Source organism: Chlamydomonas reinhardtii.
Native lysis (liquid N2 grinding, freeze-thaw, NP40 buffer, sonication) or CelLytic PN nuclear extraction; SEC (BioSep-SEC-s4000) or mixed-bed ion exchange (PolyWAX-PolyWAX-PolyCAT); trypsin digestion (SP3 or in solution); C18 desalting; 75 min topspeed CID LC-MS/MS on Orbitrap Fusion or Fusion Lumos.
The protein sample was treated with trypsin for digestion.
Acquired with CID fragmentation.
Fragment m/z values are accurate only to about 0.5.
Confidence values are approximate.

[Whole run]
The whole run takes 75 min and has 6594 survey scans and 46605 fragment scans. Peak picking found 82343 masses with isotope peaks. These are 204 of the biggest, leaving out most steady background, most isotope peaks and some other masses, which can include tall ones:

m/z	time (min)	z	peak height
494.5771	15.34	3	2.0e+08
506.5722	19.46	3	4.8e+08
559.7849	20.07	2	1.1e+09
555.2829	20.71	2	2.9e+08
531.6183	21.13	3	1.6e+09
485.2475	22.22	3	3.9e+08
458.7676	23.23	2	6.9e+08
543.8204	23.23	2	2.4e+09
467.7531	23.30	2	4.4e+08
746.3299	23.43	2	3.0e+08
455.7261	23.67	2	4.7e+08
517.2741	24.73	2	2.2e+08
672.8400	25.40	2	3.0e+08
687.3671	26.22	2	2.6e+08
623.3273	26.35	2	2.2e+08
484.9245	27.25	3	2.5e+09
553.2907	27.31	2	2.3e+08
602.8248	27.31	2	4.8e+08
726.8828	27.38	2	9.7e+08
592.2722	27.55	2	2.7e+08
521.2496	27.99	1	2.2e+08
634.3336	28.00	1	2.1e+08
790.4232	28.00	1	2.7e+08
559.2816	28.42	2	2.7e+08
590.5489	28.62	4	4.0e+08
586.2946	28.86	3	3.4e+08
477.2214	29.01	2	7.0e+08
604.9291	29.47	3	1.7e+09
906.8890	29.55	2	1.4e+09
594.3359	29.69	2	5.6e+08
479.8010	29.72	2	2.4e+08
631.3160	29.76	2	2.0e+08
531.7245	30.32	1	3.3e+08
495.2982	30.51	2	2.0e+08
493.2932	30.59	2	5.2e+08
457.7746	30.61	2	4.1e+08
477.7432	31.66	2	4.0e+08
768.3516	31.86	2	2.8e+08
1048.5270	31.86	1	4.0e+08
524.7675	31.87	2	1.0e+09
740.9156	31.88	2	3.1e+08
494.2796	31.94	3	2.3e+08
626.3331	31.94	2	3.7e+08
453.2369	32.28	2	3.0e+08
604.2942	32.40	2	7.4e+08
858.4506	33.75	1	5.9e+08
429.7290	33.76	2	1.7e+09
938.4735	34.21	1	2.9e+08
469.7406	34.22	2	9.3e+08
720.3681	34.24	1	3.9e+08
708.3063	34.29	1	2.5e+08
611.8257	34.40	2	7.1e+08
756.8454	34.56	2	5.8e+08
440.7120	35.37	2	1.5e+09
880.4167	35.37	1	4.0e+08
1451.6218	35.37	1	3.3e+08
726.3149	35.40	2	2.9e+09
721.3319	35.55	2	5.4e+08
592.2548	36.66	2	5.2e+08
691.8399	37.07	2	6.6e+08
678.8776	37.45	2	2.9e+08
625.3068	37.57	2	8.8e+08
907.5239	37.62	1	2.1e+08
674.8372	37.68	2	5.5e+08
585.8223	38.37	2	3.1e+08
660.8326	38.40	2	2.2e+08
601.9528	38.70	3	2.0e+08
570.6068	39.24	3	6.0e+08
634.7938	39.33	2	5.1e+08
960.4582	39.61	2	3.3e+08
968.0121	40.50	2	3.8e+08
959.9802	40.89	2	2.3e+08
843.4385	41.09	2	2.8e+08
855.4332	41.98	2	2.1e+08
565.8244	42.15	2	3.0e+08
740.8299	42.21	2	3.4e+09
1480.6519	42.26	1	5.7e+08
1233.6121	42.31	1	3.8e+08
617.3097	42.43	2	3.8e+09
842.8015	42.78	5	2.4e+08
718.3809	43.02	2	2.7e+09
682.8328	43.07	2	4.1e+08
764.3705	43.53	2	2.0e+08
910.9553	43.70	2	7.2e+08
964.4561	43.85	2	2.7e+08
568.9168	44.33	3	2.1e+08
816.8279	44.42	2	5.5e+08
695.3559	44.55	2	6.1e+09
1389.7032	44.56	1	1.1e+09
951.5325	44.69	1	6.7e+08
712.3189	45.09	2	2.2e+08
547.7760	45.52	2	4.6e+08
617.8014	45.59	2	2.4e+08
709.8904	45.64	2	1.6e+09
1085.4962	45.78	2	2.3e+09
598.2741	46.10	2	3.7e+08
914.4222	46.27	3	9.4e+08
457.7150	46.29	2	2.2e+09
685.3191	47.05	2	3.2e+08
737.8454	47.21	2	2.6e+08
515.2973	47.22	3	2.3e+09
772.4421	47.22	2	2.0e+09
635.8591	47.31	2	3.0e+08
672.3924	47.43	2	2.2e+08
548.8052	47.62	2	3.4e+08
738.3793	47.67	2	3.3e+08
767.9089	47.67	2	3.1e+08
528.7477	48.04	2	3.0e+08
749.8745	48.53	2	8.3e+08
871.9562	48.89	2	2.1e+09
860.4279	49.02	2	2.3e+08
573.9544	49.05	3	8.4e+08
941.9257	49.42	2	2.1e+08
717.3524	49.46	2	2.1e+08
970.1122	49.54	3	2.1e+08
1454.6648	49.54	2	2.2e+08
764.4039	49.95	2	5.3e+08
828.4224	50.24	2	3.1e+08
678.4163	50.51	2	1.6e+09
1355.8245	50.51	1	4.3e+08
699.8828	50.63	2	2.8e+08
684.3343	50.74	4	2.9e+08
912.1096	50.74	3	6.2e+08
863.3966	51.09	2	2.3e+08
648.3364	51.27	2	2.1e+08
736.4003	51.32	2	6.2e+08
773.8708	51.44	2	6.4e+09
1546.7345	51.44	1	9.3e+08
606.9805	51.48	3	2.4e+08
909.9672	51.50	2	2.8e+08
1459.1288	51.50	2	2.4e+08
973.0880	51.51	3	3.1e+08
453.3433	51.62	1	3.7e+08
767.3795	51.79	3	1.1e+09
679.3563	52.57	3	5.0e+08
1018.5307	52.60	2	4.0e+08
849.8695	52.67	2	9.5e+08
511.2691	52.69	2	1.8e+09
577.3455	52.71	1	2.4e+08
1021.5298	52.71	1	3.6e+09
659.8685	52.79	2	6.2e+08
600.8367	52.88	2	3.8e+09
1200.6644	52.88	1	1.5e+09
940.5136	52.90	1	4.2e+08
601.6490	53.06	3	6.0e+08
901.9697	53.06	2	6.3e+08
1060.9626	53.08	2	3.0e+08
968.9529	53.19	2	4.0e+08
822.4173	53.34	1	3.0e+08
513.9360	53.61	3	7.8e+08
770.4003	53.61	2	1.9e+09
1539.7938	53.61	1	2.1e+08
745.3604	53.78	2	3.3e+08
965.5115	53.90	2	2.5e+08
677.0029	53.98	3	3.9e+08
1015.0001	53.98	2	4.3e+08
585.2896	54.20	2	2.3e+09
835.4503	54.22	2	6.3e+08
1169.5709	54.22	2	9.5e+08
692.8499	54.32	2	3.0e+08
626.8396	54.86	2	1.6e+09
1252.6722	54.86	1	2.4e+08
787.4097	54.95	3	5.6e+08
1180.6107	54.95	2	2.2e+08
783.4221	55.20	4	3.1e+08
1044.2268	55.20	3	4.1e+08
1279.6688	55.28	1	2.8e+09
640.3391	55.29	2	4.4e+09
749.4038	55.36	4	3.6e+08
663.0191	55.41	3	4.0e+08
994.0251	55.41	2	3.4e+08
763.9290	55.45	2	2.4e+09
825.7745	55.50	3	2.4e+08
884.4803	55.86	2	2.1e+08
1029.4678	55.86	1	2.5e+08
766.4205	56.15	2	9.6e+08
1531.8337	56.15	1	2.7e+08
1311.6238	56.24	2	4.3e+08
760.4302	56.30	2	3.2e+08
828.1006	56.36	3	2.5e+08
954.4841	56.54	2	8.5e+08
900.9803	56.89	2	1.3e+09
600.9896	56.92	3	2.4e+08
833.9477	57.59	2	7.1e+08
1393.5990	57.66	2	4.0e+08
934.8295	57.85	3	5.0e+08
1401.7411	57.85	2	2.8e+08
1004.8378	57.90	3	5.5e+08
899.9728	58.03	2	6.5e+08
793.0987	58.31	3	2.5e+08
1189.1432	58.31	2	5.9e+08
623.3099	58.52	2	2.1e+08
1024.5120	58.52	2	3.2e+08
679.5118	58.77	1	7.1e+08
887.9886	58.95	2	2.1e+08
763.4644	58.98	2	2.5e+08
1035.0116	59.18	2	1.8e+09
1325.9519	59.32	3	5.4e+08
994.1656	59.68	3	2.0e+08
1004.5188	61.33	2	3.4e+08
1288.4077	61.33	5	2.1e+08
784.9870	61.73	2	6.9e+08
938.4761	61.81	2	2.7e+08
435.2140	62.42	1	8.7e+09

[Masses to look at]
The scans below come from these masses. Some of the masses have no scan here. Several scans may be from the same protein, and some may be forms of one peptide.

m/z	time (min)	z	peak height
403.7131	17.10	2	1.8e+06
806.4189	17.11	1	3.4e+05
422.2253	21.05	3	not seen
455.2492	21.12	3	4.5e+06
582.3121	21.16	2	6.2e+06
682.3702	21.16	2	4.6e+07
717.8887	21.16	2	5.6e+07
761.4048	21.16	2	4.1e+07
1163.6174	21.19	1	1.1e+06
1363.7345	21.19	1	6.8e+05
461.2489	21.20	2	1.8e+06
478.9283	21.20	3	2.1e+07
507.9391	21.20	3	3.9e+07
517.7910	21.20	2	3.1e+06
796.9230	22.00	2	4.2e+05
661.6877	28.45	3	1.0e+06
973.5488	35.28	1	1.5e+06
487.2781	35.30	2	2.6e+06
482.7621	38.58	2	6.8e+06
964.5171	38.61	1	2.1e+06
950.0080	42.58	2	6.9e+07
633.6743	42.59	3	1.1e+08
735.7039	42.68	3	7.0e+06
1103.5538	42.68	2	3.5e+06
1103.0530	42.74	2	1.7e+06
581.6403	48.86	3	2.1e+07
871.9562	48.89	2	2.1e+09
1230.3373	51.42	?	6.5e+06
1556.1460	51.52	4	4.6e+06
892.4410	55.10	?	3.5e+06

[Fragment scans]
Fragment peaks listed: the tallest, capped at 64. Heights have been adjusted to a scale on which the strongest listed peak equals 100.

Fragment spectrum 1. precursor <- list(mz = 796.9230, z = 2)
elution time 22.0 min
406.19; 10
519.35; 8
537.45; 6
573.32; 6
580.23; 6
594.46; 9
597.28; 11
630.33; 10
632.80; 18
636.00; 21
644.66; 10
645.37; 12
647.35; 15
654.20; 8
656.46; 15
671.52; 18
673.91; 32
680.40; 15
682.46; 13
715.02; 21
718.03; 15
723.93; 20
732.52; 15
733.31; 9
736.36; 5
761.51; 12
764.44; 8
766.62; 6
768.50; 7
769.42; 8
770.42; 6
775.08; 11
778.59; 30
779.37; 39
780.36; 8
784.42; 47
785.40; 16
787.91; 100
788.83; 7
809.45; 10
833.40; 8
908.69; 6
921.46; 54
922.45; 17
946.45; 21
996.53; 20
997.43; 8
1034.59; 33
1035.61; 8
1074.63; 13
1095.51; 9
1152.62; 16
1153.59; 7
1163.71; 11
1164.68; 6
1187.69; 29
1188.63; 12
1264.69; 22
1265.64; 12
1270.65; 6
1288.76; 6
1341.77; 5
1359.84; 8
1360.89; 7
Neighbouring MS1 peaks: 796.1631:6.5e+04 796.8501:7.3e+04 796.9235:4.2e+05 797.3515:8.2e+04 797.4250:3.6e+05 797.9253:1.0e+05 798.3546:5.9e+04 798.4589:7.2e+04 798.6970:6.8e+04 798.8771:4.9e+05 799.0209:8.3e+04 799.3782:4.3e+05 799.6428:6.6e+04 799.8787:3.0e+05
Fragment assignments:
mz,ion
406.19,y4
519.35,y5 +L
647.35,y6 +Q
784.42,y7 +H
921.46,y8 +H
1034.59,y9 +L
1163.71,y10 +E
1264.69,y11 +T
632.80,y11^2
682.46,y12^2 +V
718.03,y13^2 +A
761.51,y14^2 +S
809.45,b8
946.45,b9 +H
1074.63,b10 +Q
1187.69,b11 +L
594.46,b11^2
1288.76,b12 +T
1359.84,b13 +A
680.40,b13^2
723.93,b14^2 +S
630.33,y6-NH3
573.32,y10-H2O^2
1270.65,b12-H2O
1341.77,b13-H2O
787.91,prec-H2O^2
785.40,y7 isotope
922.45,y8 isotope
1035.61,y9 isotope
1164.68,y10 isotope
1188.63,b11 isotope
1265.64,y11 isotope
1360.89,b13 isotope
Best candidate: ASAVTELHHQLTASK - 99%

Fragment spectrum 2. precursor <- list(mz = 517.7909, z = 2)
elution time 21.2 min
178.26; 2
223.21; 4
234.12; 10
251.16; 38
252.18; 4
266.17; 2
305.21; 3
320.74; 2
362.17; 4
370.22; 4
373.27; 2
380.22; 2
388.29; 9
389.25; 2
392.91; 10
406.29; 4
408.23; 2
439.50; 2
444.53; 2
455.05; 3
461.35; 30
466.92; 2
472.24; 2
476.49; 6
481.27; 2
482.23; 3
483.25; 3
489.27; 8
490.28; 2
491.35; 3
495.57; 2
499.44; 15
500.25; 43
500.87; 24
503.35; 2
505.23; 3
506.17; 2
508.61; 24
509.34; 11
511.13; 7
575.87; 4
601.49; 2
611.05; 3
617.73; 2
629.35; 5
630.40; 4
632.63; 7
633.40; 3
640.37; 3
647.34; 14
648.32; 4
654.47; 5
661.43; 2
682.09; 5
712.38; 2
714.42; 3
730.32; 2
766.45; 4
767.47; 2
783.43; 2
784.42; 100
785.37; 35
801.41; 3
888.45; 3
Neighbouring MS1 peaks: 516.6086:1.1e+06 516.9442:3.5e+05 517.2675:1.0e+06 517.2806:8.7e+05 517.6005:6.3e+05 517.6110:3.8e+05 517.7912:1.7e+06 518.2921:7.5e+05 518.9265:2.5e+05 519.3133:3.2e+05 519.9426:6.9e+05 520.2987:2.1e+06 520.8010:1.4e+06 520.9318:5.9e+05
Compared with scan 1, this peptide measures about 558.26 Da lighter. The peaks in common include that scan's y4, y6 and y7. Shifted by that mass: that scan's b8 to 251.16 (b2 here), b9 to 388.29 (b3 here), b12 to 730.32 (b6 here), b13 to 801.41 (b7 here).
Fragment assignments:
mz,ion
234.12,y2 +SK
305.21,y3 +A
406.29,y4 +T
647.34,y6 +QL
784.42,y7 +H
392.91,y7^2
461.35,y8^2 +H
251.16,b2 +LH
388.29,b3 +H
730.32,b6 +QLT
801.41,b7 +A
888.45,b8 +S
766.45,y7-H2O
370.22,b3-H2O
712.38,b6-H2O
783.43,b7-H2O
223.21,a2
508.61,prec-H2O^2
648.32,y6 isotope
785.37,y7 isotope
Best candidate: LHHQLTASK - 99%

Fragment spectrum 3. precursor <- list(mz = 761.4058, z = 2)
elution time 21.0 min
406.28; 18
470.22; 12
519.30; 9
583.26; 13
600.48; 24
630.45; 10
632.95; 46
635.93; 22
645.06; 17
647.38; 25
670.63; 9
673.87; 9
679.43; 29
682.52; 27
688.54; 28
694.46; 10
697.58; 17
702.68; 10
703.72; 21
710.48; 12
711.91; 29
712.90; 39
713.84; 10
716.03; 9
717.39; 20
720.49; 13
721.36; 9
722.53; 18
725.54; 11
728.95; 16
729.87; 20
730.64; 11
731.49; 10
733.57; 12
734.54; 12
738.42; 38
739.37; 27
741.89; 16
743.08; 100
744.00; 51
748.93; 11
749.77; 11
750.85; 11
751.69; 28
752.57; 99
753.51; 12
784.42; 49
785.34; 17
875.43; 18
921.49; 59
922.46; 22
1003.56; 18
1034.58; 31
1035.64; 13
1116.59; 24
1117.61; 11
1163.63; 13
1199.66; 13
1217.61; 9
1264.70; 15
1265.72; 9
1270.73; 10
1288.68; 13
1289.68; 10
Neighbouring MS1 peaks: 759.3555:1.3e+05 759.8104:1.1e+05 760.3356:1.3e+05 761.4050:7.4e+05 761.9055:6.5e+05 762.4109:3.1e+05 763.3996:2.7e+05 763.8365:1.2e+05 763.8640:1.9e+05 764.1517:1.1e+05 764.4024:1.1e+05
Against scan 1, the neutral mass is about 71.03 Da lighter. The peaks in common include scan 1's y6, y7, y8, y9, y10, y11, y11^2 and y12^2. Moved by the same mass: that scan's b8 to 738.42 (b7 here), b9 to 875.43 (b8 here), b10 to 1003.56 (b9 here), b11 to 1116.59 (b10 here), b12 to 1217.61 (b11 here).
Fragment assignments:
mz,ion
406.28,y4
519.30,y5 +L
647.38,y6 +Q
784.42,y7 +H
921.49,y8 +H
1034.58,y9 +L
1163.63,y10 +E
1264.70,y11 +T
632.95,y11^2
682.52,y12^2 +V
738.42,b7
875.43,b8 +H
1003.56,b9 +Q
1116.59,b10 +L
1217.61,b11 +T
1288.68,b12 +A
470.22,b5-H2O
583.26,b6-H2O
1199.66,b11-H2O
1270.73,b12-H2O
752.57,prec-H2O^2
785.34,y7 isotope
922.46,y8 isotope
1035.64,y9 isotope
1117.61,b10 isotope
1265.72,y11 isotope
1289.68,b12 isotope
Best candidate: SAVTELHHQLTASK - 99%

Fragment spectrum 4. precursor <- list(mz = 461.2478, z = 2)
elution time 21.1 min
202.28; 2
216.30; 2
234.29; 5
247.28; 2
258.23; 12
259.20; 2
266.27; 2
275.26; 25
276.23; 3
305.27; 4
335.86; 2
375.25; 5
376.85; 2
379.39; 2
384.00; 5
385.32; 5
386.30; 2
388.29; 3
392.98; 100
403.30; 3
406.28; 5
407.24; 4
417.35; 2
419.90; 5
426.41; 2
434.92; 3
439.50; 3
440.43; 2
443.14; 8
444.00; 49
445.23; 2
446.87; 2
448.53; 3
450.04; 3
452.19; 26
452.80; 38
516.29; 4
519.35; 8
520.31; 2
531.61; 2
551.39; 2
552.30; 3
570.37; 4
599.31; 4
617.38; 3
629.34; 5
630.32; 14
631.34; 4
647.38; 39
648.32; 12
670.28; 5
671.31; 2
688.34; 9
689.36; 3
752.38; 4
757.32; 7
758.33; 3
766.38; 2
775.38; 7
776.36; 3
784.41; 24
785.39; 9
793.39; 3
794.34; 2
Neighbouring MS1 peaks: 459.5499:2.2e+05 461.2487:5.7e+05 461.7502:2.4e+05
Against scan 2, the neutral mass is about 113.09 Da lighter. The two peak together, so the shorter may have broken off the longer in the ion source. The peaks in common include that scan's y2, y3, y4, y6, y7 and y7^2. Shifted by that mass: that scan's b3 to 275.26 (b2 here), b6 to 617.38 (b5 here), b7 to 688.34 (b6 here), b8 to 775.38 (b7 here).
Fragment assignments:
mz,ion
234.29,y2 +SK
305.27,y3 +A
406.28,y4 +T
519.35,y5 +L
647.38,y6 +Q
784.41,y7 +H
392.98,y7^2
275.26,b2 +HH
403.30,b3 +Q
516.29,b4 +L
617.38,b5 +T
688.34,b6 +A
775.38,b7 +S
388.29,y4-H2O
629.34,y6-H2O
630.32,y6-NH3
599.31,b5-H2O
670.28,b6-H2O
757.32,b7-H2O
375.25,a3
452.19,prec-H2O^2
520.31,y5 isotope
631.34,y6-NH3 isotope
648.32,y6 isotope
689.36,b6 isotope
776.36,b7 isotope
785.39,y7 isotope
Best candidate: HHQLTASK - 99%

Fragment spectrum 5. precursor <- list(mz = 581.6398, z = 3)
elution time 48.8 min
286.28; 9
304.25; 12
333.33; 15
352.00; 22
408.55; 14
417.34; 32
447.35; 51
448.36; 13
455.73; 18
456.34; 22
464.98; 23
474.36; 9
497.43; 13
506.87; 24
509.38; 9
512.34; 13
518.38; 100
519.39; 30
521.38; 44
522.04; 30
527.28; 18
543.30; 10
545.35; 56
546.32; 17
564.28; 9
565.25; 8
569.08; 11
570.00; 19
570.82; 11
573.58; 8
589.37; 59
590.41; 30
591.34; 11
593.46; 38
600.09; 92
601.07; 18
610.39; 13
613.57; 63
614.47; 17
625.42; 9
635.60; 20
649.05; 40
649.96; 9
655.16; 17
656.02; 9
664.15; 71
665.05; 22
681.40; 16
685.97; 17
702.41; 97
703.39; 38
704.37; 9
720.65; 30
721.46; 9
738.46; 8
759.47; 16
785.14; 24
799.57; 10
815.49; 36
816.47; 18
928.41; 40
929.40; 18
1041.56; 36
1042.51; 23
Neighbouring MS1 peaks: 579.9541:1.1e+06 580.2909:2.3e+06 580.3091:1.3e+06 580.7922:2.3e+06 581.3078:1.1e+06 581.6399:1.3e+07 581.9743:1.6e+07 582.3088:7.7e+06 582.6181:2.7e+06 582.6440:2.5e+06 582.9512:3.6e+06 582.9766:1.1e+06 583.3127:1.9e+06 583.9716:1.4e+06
Fragment assignments:
mz,ion
333.33,y2 +WK
447.35,y3 +N
518.38,y4 +A
589.37,y5 +A
702.41,y6 +I
815.49,y7 +I
600.09,y11^2
635.60,y12^2 +A
664.15,y13^2 +G
720.65,y14^2 +L
785.14,y15^2 +E
304.25,b3 +SSE
417.34,b4 +L
474.36,b5 +G
545.35,b6 +A
928.41,b10
464.98,b10^2
1041.56,b11 +I
521.38,b11^2
613.57,b13^2 +IA
649.05,b14^2 +A
527.28,b6-H2O
455.73,b10-H2O^2
512.34,b11-H2O^2
448.36,y3 isotope
519.39,y4 isotope
546.32,b6 isotope
590.41,y5 isotope
703.39,y6 isotope
816.47,y7 isotope
929.40,b10 isotope
1042.51,b11 isotope
Best candidate: SSELGAPQSAIIAANWK - 99%

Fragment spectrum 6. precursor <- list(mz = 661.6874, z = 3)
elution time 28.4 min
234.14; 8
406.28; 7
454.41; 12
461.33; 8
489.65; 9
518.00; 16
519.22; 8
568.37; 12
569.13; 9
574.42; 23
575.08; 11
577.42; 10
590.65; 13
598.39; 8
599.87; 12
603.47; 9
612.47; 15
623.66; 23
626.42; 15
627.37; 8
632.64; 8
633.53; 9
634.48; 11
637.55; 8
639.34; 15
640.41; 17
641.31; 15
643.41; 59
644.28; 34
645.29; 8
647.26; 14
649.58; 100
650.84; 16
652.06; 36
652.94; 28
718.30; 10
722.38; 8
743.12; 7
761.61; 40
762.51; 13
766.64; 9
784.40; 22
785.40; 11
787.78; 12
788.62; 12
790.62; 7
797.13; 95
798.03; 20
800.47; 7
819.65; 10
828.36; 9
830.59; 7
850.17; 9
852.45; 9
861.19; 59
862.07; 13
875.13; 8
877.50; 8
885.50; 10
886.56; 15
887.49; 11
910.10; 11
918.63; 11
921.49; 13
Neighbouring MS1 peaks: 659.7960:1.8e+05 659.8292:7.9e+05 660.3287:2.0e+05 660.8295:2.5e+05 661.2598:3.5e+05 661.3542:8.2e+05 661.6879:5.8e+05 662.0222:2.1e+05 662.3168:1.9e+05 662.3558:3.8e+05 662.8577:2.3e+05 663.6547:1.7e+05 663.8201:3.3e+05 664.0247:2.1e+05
Fragment assignments:
mz,ion
406.28,y4
647.26,y6 +QL
784.40,y7 +H
921.49,y8 +H
518.00,y9^2 +L
632.64,y11^2 +TE
761.61,y14^2 +SAV
797.13,y15^2 +A
861.19,y16^2 +K
718.30,b7
599.87,b11^2
875.13,b16^2
918.63,b17^2 +S
830.59,b15-H2O^2
461.33,b4 or y8^2
785.40,y7 isotope
Best candidate: NFKASAVTELHHQLTASK picked at isotope +1 - 99%

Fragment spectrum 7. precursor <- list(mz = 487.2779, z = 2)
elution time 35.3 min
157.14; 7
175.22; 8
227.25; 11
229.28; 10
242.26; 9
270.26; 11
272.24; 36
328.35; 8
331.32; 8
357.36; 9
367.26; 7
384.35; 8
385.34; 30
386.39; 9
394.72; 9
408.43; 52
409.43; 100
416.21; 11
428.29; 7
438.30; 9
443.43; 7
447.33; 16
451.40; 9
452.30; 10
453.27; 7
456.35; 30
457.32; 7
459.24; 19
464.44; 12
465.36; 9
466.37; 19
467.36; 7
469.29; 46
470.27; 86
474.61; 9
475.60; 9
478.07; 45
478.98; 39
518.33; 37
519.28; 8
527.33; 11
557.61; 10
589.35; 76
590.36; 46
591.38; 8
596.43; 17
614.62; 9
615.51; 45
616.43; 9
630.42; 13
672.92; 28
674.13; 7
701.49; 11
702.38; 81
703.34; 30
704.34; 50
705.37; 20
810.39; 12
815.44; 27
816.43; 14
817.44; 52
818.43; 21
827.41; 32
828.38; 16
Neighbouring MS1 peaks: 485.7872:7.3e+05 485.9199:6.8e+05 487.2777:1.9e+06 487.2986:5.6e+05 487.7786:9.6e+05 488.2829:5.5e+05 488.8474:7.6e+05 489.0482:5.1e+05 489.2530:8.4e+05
Compared with scan 5, this peptide measures about 769.36 Da lighter. The peaks in common include scan 5's y3, y4, y5, y6 and y7. Moved by the same mass: scan 5's b11 to 272.24 (b3 here).
Fragment assignments:
mz,ion
447.33,y3 +NWK
518.33,y4 +A
589.35,y5 +A
702.38,y6 +I
815.44,y7 +I
408.43,y7^2
272.24,b3 +SAI
385.34,b4 +I
456.35,b5 +A
527.33,b6 +A
827.41,b8 +NW
367.26,b4-H2O
438.30,b5-H2O
810.39,b8-NH3
428.29,a5
478.07,prec-H2O^2
386.39,b4 isotope
457.32,b5 isotope
519.28,y4 isotope
703.34,y6 isotope
816.43,y7 isotope
828.38,b8 isotope
Best candidate: SAIIAANWK - 99%

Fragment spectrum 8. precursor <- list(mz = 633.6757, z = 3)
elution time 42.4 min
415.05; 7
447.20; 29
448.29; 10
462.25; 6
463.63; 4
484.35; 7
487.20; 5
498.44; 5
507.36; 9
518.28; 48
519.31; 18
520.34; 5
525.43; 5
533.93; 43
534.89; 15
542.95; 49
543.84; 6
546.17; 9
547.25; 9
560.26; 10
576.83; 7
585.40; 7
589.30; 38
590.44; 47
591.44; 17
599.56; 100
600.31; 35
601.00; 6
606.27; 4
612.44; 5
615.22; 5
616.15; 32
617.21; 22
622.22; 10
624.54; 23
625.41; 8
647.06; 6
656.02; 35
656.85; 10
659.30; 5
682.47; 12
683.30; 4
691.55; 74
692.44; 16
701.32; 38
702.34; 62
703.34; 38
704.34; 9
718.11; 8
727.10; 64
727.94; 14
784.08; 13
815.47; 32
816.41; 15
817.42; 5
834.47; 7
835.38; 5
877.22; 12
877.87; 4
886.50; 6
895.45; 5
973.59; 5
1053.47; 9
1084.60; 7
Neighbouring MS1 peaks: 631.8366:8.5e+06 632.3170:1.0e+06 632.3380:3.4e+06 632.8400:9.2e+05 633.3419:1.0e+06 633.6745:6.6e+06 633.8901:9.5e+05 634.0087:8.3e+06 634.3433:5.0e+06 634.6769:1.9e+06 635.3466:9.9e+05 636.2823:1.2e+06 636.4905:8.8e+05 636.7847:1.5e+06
Against scan 5, the neutral mass is about 156.11 Da heavier. Shared peaks include that scan's y3, y4, y5, y6, y7 and y11^2. Moved by the same mass, divided by the ion's charge: that scan's b6 to 701.32 (b7 here), b10^2 to 542.95 (b11^2 here), b11^2 to 599.56 (b12^2 here), b13^2 to 691.55 (b14^2 here), b14^2 to 727.10 (b15^2 here).
Fragment assignments:
mz,ion
447.20,y3 +NWK
518.28,y4 +A
589.30,y5 +A
702.34,y6 +I
815.47,y7 +I
886.50,y8 +A
973.59,y9 +S
487.20,y9^2
600.31,y11^2 +PQ
701.32,b7
463.63,b9^2 +PQ
507.36,b10^2 +S
542.95,b11^2 +A
599.56,b12^2 +I
656.02,b13^2 +I
691.55,b14^2 +A
727.10,b15^2 +A
784.08,b16^2 +N
877.22,b17^2 +W
533.93,b11-H2O^2
590.44,b12-H2O^2
682.47,b14-H2O^2
718.11,b15-H2O^2
448.29,y3 isotope
519.31,y4 isotope
816.41,y7 isotope
Best candidate: RSSELGAPQSAIIAANWK - 99%

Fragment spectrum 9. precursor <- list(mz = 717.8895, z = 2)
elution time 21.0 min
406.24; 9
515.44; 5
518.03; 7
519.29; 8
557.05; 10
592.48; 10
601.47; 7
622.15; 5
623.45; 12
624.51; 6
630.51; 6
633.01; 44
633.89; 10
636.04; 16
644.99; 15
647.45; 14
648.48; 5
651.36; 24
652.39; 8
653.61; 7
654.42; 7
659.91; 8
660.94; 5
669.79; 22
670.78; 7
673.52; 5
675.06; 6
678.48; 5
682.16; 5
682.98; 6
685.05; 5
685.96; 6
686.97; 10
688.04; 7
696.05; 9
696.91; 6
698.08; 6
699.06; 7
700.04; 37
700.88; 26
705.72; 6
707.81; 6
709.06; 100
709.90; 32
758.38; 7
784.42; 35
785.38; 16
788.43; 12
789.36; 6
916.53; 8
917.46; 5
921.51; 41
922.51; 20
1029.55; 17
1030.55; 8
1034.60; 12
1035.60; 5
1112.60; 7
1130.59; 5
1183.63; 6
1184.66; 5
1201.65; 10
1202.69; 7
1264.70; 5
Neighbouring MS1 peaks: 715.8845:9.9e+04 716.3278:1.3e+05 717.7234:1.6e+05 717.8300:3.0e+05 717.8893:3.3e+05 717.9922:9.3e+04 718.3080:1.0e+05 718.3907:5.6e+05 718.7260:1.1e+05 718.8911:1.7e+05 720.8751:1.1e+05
Compared with scan 3, this peptide measures about 87.03 Da lighter. The two peak together, so the shorter may have broken off the longer in the ion source. Recurring here: scan 3's y4, y5, y6, y7, y8, y9, y11 and y11^2. Moved by the same mass: that scan's b7 to 651.36 (b6 here), b8 to 788.43 (b7 here), b9 to 916.53 (b8 here), b10 to 1029.55 (b9 here), b11 to 1130.59 (b10 here).
Fragment assignments:
mz,ion
406.24,y4
519.29,y5 +L
647.45,y6 +Q
784.42,y7 +H
921.51,y8 +H
1034.60,y9 +L
1264.70,y11 +TE
633.01,y11^2
651.36,b6
788.43,b7 +H
916.53,b8 +Q
1029.55,b9 +L
1130.59,b10 +T
1201.65,b11 +A
644.99,b12^2 +S
1112.60,b10-H2O
1183.63,b11-H2O
709.06,prec-H2O^2
648.48,y6 isotope
652.39,b6 isotope
785.38,y7 isotope
789.36,b7 isotope
917.46,b8 isotope
922.51,y8 isotope
1030.55,b9 isotope
1035.60,y9 isotope
1202.69,b11 isotope
Best candidate: AVTELHHQLTASK - 99%

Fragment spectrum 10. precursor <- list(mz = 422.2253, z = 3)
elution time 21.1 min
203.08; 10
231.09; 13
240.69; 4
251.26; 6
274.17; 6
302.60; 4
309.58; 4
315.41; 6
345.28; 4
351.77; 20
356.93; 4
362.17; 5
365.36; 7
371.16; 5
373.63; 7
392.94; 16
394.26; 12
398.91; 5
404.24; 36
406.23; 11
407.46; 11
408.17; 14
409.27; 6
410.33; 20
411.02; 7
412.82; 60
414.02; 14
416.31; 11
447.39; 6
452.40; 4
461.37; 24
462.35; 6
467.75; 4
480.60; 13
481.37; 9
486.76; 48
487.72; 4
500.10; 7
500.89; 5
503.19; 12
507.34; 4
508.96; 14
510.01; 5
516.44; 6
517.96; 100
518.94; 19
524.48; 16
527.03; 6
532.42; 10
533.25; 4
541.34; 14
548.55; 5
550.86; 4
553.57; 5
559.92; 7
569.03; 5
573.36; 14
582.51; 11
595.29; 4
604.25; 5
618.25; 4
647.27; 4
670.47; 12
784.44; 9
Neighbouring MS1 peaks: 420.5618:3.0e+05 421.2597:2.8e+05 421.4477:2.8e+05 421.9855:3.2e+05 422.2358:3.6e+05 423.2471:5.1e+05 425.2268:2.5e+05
Relative to scan 9, the neutral mass is about 170.11 Da lighter. Recurring here: that scan's y4, y6 and y7. Shifted by that mass, divided by the ion's charge: scan 9's b7 to 618.25 (b5 here), b12^2 to 559.92 (b10^2 here).
Fragment assignments:
mz,ion
406.23,y4
647.27,y6 +QL
784.44,y7 +H
392.94,y7^2
461.37,y8^2 +H
517.96,y9^2 +L
582.51,y10^2 +E
231.09,b2 +TE
618.25,b5 +LHH
480.60,b8^2 +QLT
516.44,b9^2 +A
559.92,b10^2 +S
508.96,y9-H2O^2
203.08,a2
416.31,prec-H2O^3
Best candidate: TELHHQLTASK - 99%

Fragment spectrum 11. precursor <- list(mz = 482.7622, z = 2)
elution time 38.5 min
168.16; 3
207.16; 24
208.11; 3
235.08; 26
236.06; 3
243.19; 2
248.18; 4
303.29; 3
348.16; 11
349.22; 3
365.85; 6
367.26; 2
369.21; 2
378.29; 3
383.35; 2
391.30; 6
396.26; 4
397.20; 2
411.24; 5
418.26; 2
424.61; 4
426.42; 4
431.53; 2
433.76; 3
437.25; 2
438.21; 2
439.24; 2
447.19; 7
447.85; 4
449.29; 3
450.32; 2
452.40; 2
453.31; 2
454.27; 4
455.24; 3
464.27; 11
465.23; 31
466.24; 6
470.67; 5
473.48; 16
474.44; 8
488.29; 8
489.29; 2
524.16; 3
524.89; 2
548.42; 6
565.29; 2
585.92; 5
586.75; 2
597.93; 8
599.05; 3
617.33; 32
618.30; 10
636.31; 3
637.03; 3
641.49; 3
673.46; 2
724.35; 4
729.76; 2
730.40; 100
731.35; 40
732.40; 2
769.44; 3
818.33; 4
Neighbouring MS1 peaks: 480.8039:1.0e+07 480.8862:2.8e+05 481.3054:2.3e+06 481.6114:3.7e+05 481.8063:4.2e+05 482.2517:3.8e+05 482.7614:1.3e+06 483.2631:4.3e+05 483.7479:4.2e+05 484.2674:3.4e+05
Fragment assignments:
mz,ion
391.30,y3 +MLK
488.29,y4 +P
617.33,y5 +E
730.40,y6 +L
235.08,b2 +AY
348.16,b3 +L
818.33,b7
243.19,y2-NH3
207.16,a2
473.48,prec-H2O^2
489.29,y4 isotope
618.30,y5 isotope
731.35,y6 isotope
Best candidate: AYLEPMLK - 99%

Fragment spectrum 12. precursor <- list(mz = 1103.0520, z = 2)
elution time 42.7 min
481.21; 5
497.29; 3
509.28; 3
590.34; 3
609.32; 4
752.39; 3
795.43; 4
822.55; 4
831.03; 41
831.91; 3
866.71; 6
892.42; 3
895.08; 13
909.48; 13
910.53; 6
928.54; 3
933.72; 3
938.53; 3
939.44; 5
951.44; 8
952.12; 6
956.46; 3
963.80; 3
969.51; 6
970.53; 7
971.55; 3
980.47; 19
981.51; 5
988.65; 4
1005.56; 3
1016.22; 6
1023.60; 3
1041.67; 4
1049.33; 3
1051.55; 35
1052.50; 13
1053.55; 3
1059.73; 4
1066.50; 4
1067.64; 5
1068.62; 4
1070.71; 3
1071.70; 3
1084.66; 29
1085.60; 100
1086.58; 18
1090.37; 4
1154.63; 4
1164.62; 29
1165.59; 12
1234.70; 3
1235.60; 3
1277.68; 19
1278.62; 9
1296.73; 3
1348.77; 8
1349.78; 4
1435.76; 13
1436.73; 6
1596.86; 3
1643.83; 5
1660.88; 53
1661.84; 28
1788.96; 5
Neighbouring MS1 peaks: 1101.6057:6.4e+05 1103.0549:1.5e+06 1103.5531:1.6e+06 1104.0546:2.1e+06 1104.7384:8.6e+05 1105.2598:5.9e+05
Compared with scan 5, the neutral mass is about 462.19 Da heavier. The peaks in common include scan 5's b10 and b11. Moved by the same mass: that scan's y2 to 795.43 (y6 here), y3 to 909.48 (y7 here), y4 to 980.47 (y8 here), y5 to 1051.55 (y9 here), y6 to 1164.62 (y10 here).
Fragment assignments:
mz,ion
481.21,y4
609.32,y5 +K
795.43,y6 +W
909.48,y7 +N
980.47,y8 +A
1051.55,y9 +A
1164.62,y10 +I
1277.68,y11 +I
1348.77,y12 +A
1435.76,y13 +S
1660.88,y15 +PQ
831.03,y15^2
1788.96,y17 +GA
895.08,y17^2
1016.22,y19^2 +EL
1059.73,y20^2 +S
928.54,b10
1041.67,b11 +I
1154.63,b12 +I
1296.73,b14 +AA
1596.86,b16 +NW
892.42,y7-NH3
1643.83,y15-NH3
752.39,b8-H2O
1023.60,b11-H2O
981.51,y8 isotope
1052.50,y9 isotope
1165.59,y10 isotope
1278.62,y11 isotope
1349.78,y12 isotope
1436.73,y13 isotope
1661.84,y15 isotope
Best candidate: SSELGAPQSAIIAANWKC[+57.0215]SSK - 99%

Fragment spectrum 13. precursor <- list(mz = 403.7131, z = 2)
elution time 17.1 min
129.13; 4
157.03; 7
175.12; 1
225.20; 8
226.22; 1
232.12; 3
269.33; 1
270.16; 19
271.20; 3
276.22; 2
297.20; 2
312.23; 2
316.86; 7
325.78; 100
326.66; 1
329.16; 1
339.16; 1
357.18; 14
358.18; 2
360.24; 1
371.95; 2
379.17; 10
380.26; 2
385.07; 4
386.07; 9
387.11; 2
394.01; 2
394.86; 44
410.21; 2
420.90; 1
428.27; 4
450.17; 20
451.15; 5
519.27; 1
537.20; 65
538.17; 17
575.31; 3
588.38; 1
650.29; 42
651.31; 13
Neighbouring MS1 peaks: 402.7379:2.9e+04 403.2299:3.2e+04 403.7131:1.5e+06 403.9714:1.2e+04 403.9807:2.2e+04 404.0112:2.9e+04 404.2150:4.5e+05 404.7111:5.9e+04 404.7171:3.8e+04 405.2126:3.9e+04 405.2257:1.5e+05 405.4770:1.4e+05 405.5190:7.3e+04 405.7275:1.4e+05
Fragment assignments:
mz,ion
175.12,y1 +R
232.12,y2 +G
379.17,y3 +M[+15.9949]
450.17,y4 +A
537.20,y5 +S
650.29,y6 +L
325.78,y6^2
157.03,b2 +GV
270.16,b3 +L
357.18,b4 +S
428.27,b5 +A
575.31,b6 +M[+15.9949]
129.13,a2
394.86,prec-H2O^2
358.18,b4 isotope
380.26,y3 isotope
451.15,y4 isotope
538.17,y5 isotope
651.31,y6 isotope
Best candidate: GVLSAM[+15.9949]GR - 99%

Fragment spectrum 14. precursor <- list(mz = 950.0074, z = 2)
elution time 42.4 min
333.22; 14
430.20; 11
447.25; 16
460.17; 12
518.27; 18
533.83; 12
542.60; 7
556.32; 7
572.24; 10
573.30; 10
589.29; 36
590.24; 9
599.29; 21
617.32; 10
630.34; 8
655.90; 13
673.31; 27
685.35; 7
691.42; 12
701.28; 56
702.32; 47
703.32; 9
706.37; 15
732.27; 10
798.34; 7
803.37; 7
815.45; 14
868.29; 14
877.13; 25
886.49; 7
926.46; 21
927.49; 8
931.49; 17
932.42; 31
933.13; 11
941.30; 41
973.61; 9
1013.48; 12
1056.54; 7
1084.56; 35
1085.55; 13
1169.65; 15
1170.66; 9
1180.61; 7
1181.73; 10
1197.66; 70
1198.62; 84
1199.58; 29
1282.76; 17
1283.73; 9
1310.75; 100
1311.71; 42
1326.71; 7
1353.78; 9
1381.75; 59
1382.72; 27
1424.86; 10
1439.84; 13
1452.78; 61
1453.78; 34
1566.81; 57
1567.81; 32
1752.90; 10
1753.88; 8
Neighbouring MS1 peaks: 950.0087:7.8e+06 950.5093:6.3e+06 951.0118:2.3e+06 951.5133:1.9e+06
Same neutral mass as scan 8, at another charge and at about the same time. Shared peaks include that scan's b14^2, b17^2, y3, y4, y5, y7, y8 and y9.
Fragment assignments:
mz,ion
333.22,y2 +WK
447.25,y3 +N
518.27,y4 +A
589.29,y5 +A
815.45,y7 +II
886.49,y8 +A
973.61,y9 +S
1198.62,y11 +PQ
1326.71,y13 +GA
1439.84,y14 +L
460.17,b4
573.30,b5 +L
630.34,b6 +G
701.28,b7 +A
798.34,b8 +P
926.46,b9 +Q
1013.48,b10 +S
1084.56,b11 +A
1197.66,b12 +I
599.29,b12^2
1310.75,b13 +I
655.90,b13^2
1381.75,b14 +A
691.42,b14^2
1452.78,b15 +A
1566.81,b16 +N
1752.90,b17 +W
877.13,b17^2
430.20,y3-NH3
572.24,y5-NH3
685.35,y6-NH3
1181.73,y11-NH3
556.32,b5-NH3
673.31,a7
1056.54,a11
1169.65,a12
1282.76,a13
1353.78,a14
941.30,prec-H2O^2
590.24,y5 isotope
927.49,b9 isotope
1085.55,b11 isotope
1199.58,y11 isotope
1311.71,b13 isotope
1382.72,b14 isotope
1453.78,b15 isotope
1567.81,b16 isotope
1753.88,b17 isotope
Best candidate: RSSELGAPQSAIIAANWK - 99%

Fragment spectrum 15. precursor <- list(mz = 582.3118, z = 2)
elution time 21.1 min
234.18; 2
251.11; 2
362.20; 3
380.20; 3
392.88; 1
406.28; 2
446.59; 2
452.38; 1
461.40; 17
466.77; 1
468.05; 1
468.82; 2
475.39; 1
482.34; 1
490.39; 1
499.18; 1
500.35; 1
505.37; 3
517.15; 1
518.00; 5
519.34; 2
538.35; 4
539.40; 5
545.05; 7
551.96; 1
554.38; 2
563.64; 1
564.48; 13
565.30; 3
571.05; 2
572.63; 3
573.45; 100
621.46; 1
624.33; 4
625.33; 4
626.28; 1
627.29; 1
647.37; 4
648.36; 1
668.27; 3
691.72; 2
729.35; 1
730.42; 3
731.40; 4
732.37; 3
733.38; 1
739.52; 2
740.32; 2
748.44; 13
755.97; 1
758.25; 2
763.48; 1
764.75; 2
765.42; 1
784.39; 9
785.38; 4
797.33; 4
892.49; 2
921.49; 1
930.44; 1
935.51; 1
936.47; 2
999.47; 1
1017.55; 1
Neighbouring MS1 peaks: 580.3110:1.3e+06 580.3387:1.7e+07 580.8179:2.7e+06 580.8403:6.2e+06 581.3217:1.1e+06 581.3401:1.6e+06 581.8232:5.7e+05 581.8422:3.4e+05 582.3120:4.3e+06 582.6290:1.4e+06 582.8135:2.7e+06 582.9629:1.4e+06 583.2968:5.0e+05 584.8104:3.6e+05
Relative to scan 10, this peptide measures about 101.05 Da lighter. The peaks in common include that scan's y4, y6, y7, y8^2 and y9^2.
Fragment assignments:
mz,ion
406.28,y4
519.34,y5 +L
647.37,y6 +Q
784.39,y7 +H
461.40,y8^2 +H
518.00,y9^2 +L
380.20,b3 +ELH
362.20,b3-H2O
730.42,a6
573.45,prec-H2O^2
648.36,y6 isotope
785.38,y7 isotope
Best candidate: ELHHQLTASK - 99%

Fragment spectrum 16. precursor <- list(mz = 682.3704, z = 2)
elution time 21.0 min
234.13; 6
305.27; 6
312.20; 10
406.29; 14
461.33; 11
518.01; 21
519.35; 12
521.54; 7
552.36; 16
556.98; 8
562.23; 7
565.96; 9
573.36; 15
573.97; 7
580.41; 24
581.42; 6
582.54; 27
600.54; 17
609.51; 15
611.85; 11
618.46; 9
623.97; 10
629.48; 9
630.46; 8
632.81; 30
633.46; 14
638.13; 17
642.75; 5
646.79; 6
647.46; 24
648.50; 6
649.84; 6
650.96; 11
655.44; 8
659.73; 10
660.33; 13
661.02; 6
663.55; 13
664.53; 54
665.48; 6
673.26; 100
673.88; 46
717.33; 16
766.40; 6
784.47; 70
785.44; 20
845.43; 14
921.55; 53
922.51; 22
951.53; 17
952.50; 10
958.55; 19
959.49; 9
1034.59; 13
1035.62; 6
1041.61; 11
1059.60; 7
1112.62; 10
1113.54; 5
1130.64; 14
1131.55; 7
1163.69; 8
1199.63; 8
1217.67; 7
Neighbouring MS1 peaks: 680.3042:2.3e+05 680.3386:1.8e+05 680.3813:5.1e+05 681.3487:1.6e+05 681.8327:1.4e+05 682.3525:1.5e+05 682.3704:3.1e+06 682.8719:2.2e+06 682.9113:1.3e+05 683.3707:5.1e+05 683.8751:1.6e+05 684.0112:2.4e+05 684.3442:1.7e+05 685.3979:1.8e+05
Against scan 9, this peptide measures about 71.04 Da lighter. The two peak together, so the shorter may have broken off the longer in the ion source. The peaks in common include scan 9's y4, y5, y6, y7, y8, y9 and y11^2. Shifted by that mass: scan 9's b6 to 580.41 (b5 here), b7 to 717.33 (b6 here), b8 to 845.43 (b7 here), b9 to 958.55 (b8 here), b10 to 1059.60 (b9 here).
Fragment assignments:
mz,ion
234.13,y2 +SK
305.27,y3 +A
406.29,y4 +T
519.35,y5 +L
647.46,y6 +Q
784.47,y7 +H
921.55,y8 +H
461.33,y8^2
1034.59,y9 +L
518.01,y9^2
1163.69,y10 +E
582.54,y10^2
632.81,y11^2 +T
580.41,b5
717.33,b6 +H
845.43,b7 +Q
958.55,b8 +L
1059.60,b9 +T
1130.64,b10 +A
565.96,b10^2
1217.67,b11 +S
609.51,b11^2
766.40,y7-H2O
623.97,y11-H2O^2
312.20,b3-H2O
562.23,b5-H2O
1041.61,b9-H2O
1112.62,b10-H2O
1199.63,b11-H2O
552.36,a5
673.26,prec-H2O^2
581.42,b5 isotope
648.50,y6 isotope
785.44,y7 isotope
922.51,y8 isotope
959.49,b8 isotope
1035.62,y9 isotope
1131.55,b10 isotope
Best candidate: VTELHHQLTASK - 99%

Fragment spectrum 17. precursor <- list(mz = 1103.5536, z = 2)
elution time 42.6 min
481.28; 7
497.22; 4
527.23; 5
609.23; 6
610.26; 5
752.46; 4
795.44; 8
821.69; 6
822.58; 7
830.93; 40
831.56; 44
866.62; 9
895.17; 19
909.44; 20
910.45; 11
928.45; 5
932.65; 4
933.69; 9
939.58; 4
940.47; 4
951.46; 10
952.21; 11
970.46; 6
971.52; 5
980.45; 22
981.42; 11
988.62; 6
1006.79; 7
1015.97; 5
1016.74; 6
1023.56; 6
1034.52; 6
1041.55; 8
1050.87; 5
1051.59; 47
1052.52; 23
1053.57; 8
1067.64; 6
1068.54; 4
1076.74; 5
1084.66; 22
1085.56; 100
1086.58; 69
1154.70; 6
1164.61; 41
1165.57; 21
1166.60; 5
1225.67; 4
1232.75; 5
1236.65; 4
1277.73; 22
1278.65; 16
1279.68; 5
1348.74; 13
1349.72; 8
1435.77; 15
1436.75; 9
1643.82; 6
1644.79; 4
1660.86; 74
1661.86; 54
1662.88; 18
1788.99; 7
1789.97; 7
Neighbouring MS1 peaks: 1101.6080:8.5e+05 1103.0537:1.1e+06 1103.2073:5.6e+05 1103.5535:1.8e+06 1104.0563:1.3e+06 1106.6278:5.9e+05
Fragment assignments:
mz,ion
481.28,y4
609.23,y5 +K
795.44,y6 +W
909.44,y7 +N
980.45,y8 +A
1051.59,y9 +A
1164.61,y10 +I
1277.73,y11 +I
1348.74,y12 +A
1435.77,y13 +S
1660.86,y15 +PQ
830.93,y15^2
866.62,y16^2 +A
1788.99,y17 +G
895.17,y17^2
951.46,y18^2 +L
1015.97,y19^2 +E
928.45,b10
1041.55,b11 +I
1154.70,b12 +I
1225.67,b13 +A
1034.52,y9-NH3
1643.82,y15-NH3
527.23,b6-H2O
752.46,b8-H2O
1023.56,b11-H2O
981.42,y8 isotope
1052.52,y9 isotope
1165.57,y10 isotope
1349.72,y12 isotope
1436.75,y13 isotope
1644.79,y15-NH3 isotope
1661.86,y15 isotope
1789.97,y17 isotope
Best candidate: SSELGAPQSAIIAANWKC[+57.0215]SSK picked at isotope +1 - 99%

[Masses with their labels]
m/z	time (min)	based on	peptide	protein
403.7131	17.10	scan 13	GVLSAM[+15.9949]GR	h43
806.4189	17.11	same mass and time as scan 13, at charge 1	GVLSAM[+15.9949]GR	h43
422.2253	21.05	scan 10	TELHHQLTASK	h43
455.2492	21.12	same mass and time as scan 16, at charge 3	VTELHHQLTASK	h43
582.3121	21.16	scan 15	ELHHQLTASK	h43
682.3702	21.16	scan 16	VTELHHQLTASK	h43
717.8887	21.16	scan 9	AVTELHHQLTASK	h43
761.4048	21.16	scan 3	SAVTELHHQLTASK	h43
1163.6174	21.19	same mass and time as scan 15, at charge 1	ELHHQLTASK	h43
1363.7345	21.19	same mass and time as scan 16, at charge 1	VTELHHQLTASK	h43
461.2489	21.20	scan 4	HHQLTASK	h43
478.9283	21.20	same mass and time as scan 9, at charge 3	AVTELHHQLTASK	h43
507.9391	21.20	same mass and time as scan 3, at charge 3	SAVTELHHQLTASK	h43
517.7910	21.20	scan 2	LHHQLTASK	h43
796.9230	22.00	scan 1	ASAVTELHHQLTASK	h43
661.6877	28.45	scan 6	NFKASAVTELHHQLTASK picked at isotope +1	h43
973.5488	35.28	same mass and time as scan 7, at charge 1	SAIIAANWK	h43
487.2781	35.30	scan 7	SAIIAANWK	h43
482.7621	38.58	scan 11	AYLEPMLK	h43
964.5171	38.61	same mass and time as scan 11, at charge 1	AYLEPMLK	h43
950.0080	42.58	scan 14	RSSELGAPQSAIIAANWK	h43
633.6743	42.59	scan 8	RSSELGAPQSAIIAANWK	h43
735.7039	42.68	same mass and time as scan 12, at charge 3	SSELGAPQSAIIAANWKC[+57.0215]SSK	h43
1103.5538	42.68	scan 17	SSELGAPQSAIIAANWKC[+57.0215]SSK picked at isotope +1	h43
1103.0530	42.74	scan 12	SSELGAPQSAIIAANWKC[+57.0215]SSK	h43
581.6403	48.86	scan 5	SSELGAPQSAIIAANWK	h43
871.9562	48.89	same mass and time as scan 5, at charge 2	SSELGAPQSAIIAANWK	h43
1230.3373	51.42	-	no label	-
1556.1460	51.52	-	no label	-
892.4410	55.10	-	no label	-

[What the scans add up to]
- Scans 1, 2, 3, 4, 5, 6, 7, 8, 9, 10, 11, 12, 13, 14, 15, 16 and 17: 15 peptides of Fe-assimilating protein 1 (h43, Q9LD42). These scans cover residues 288-295, 298-315 and 327-356 of its 362 residues.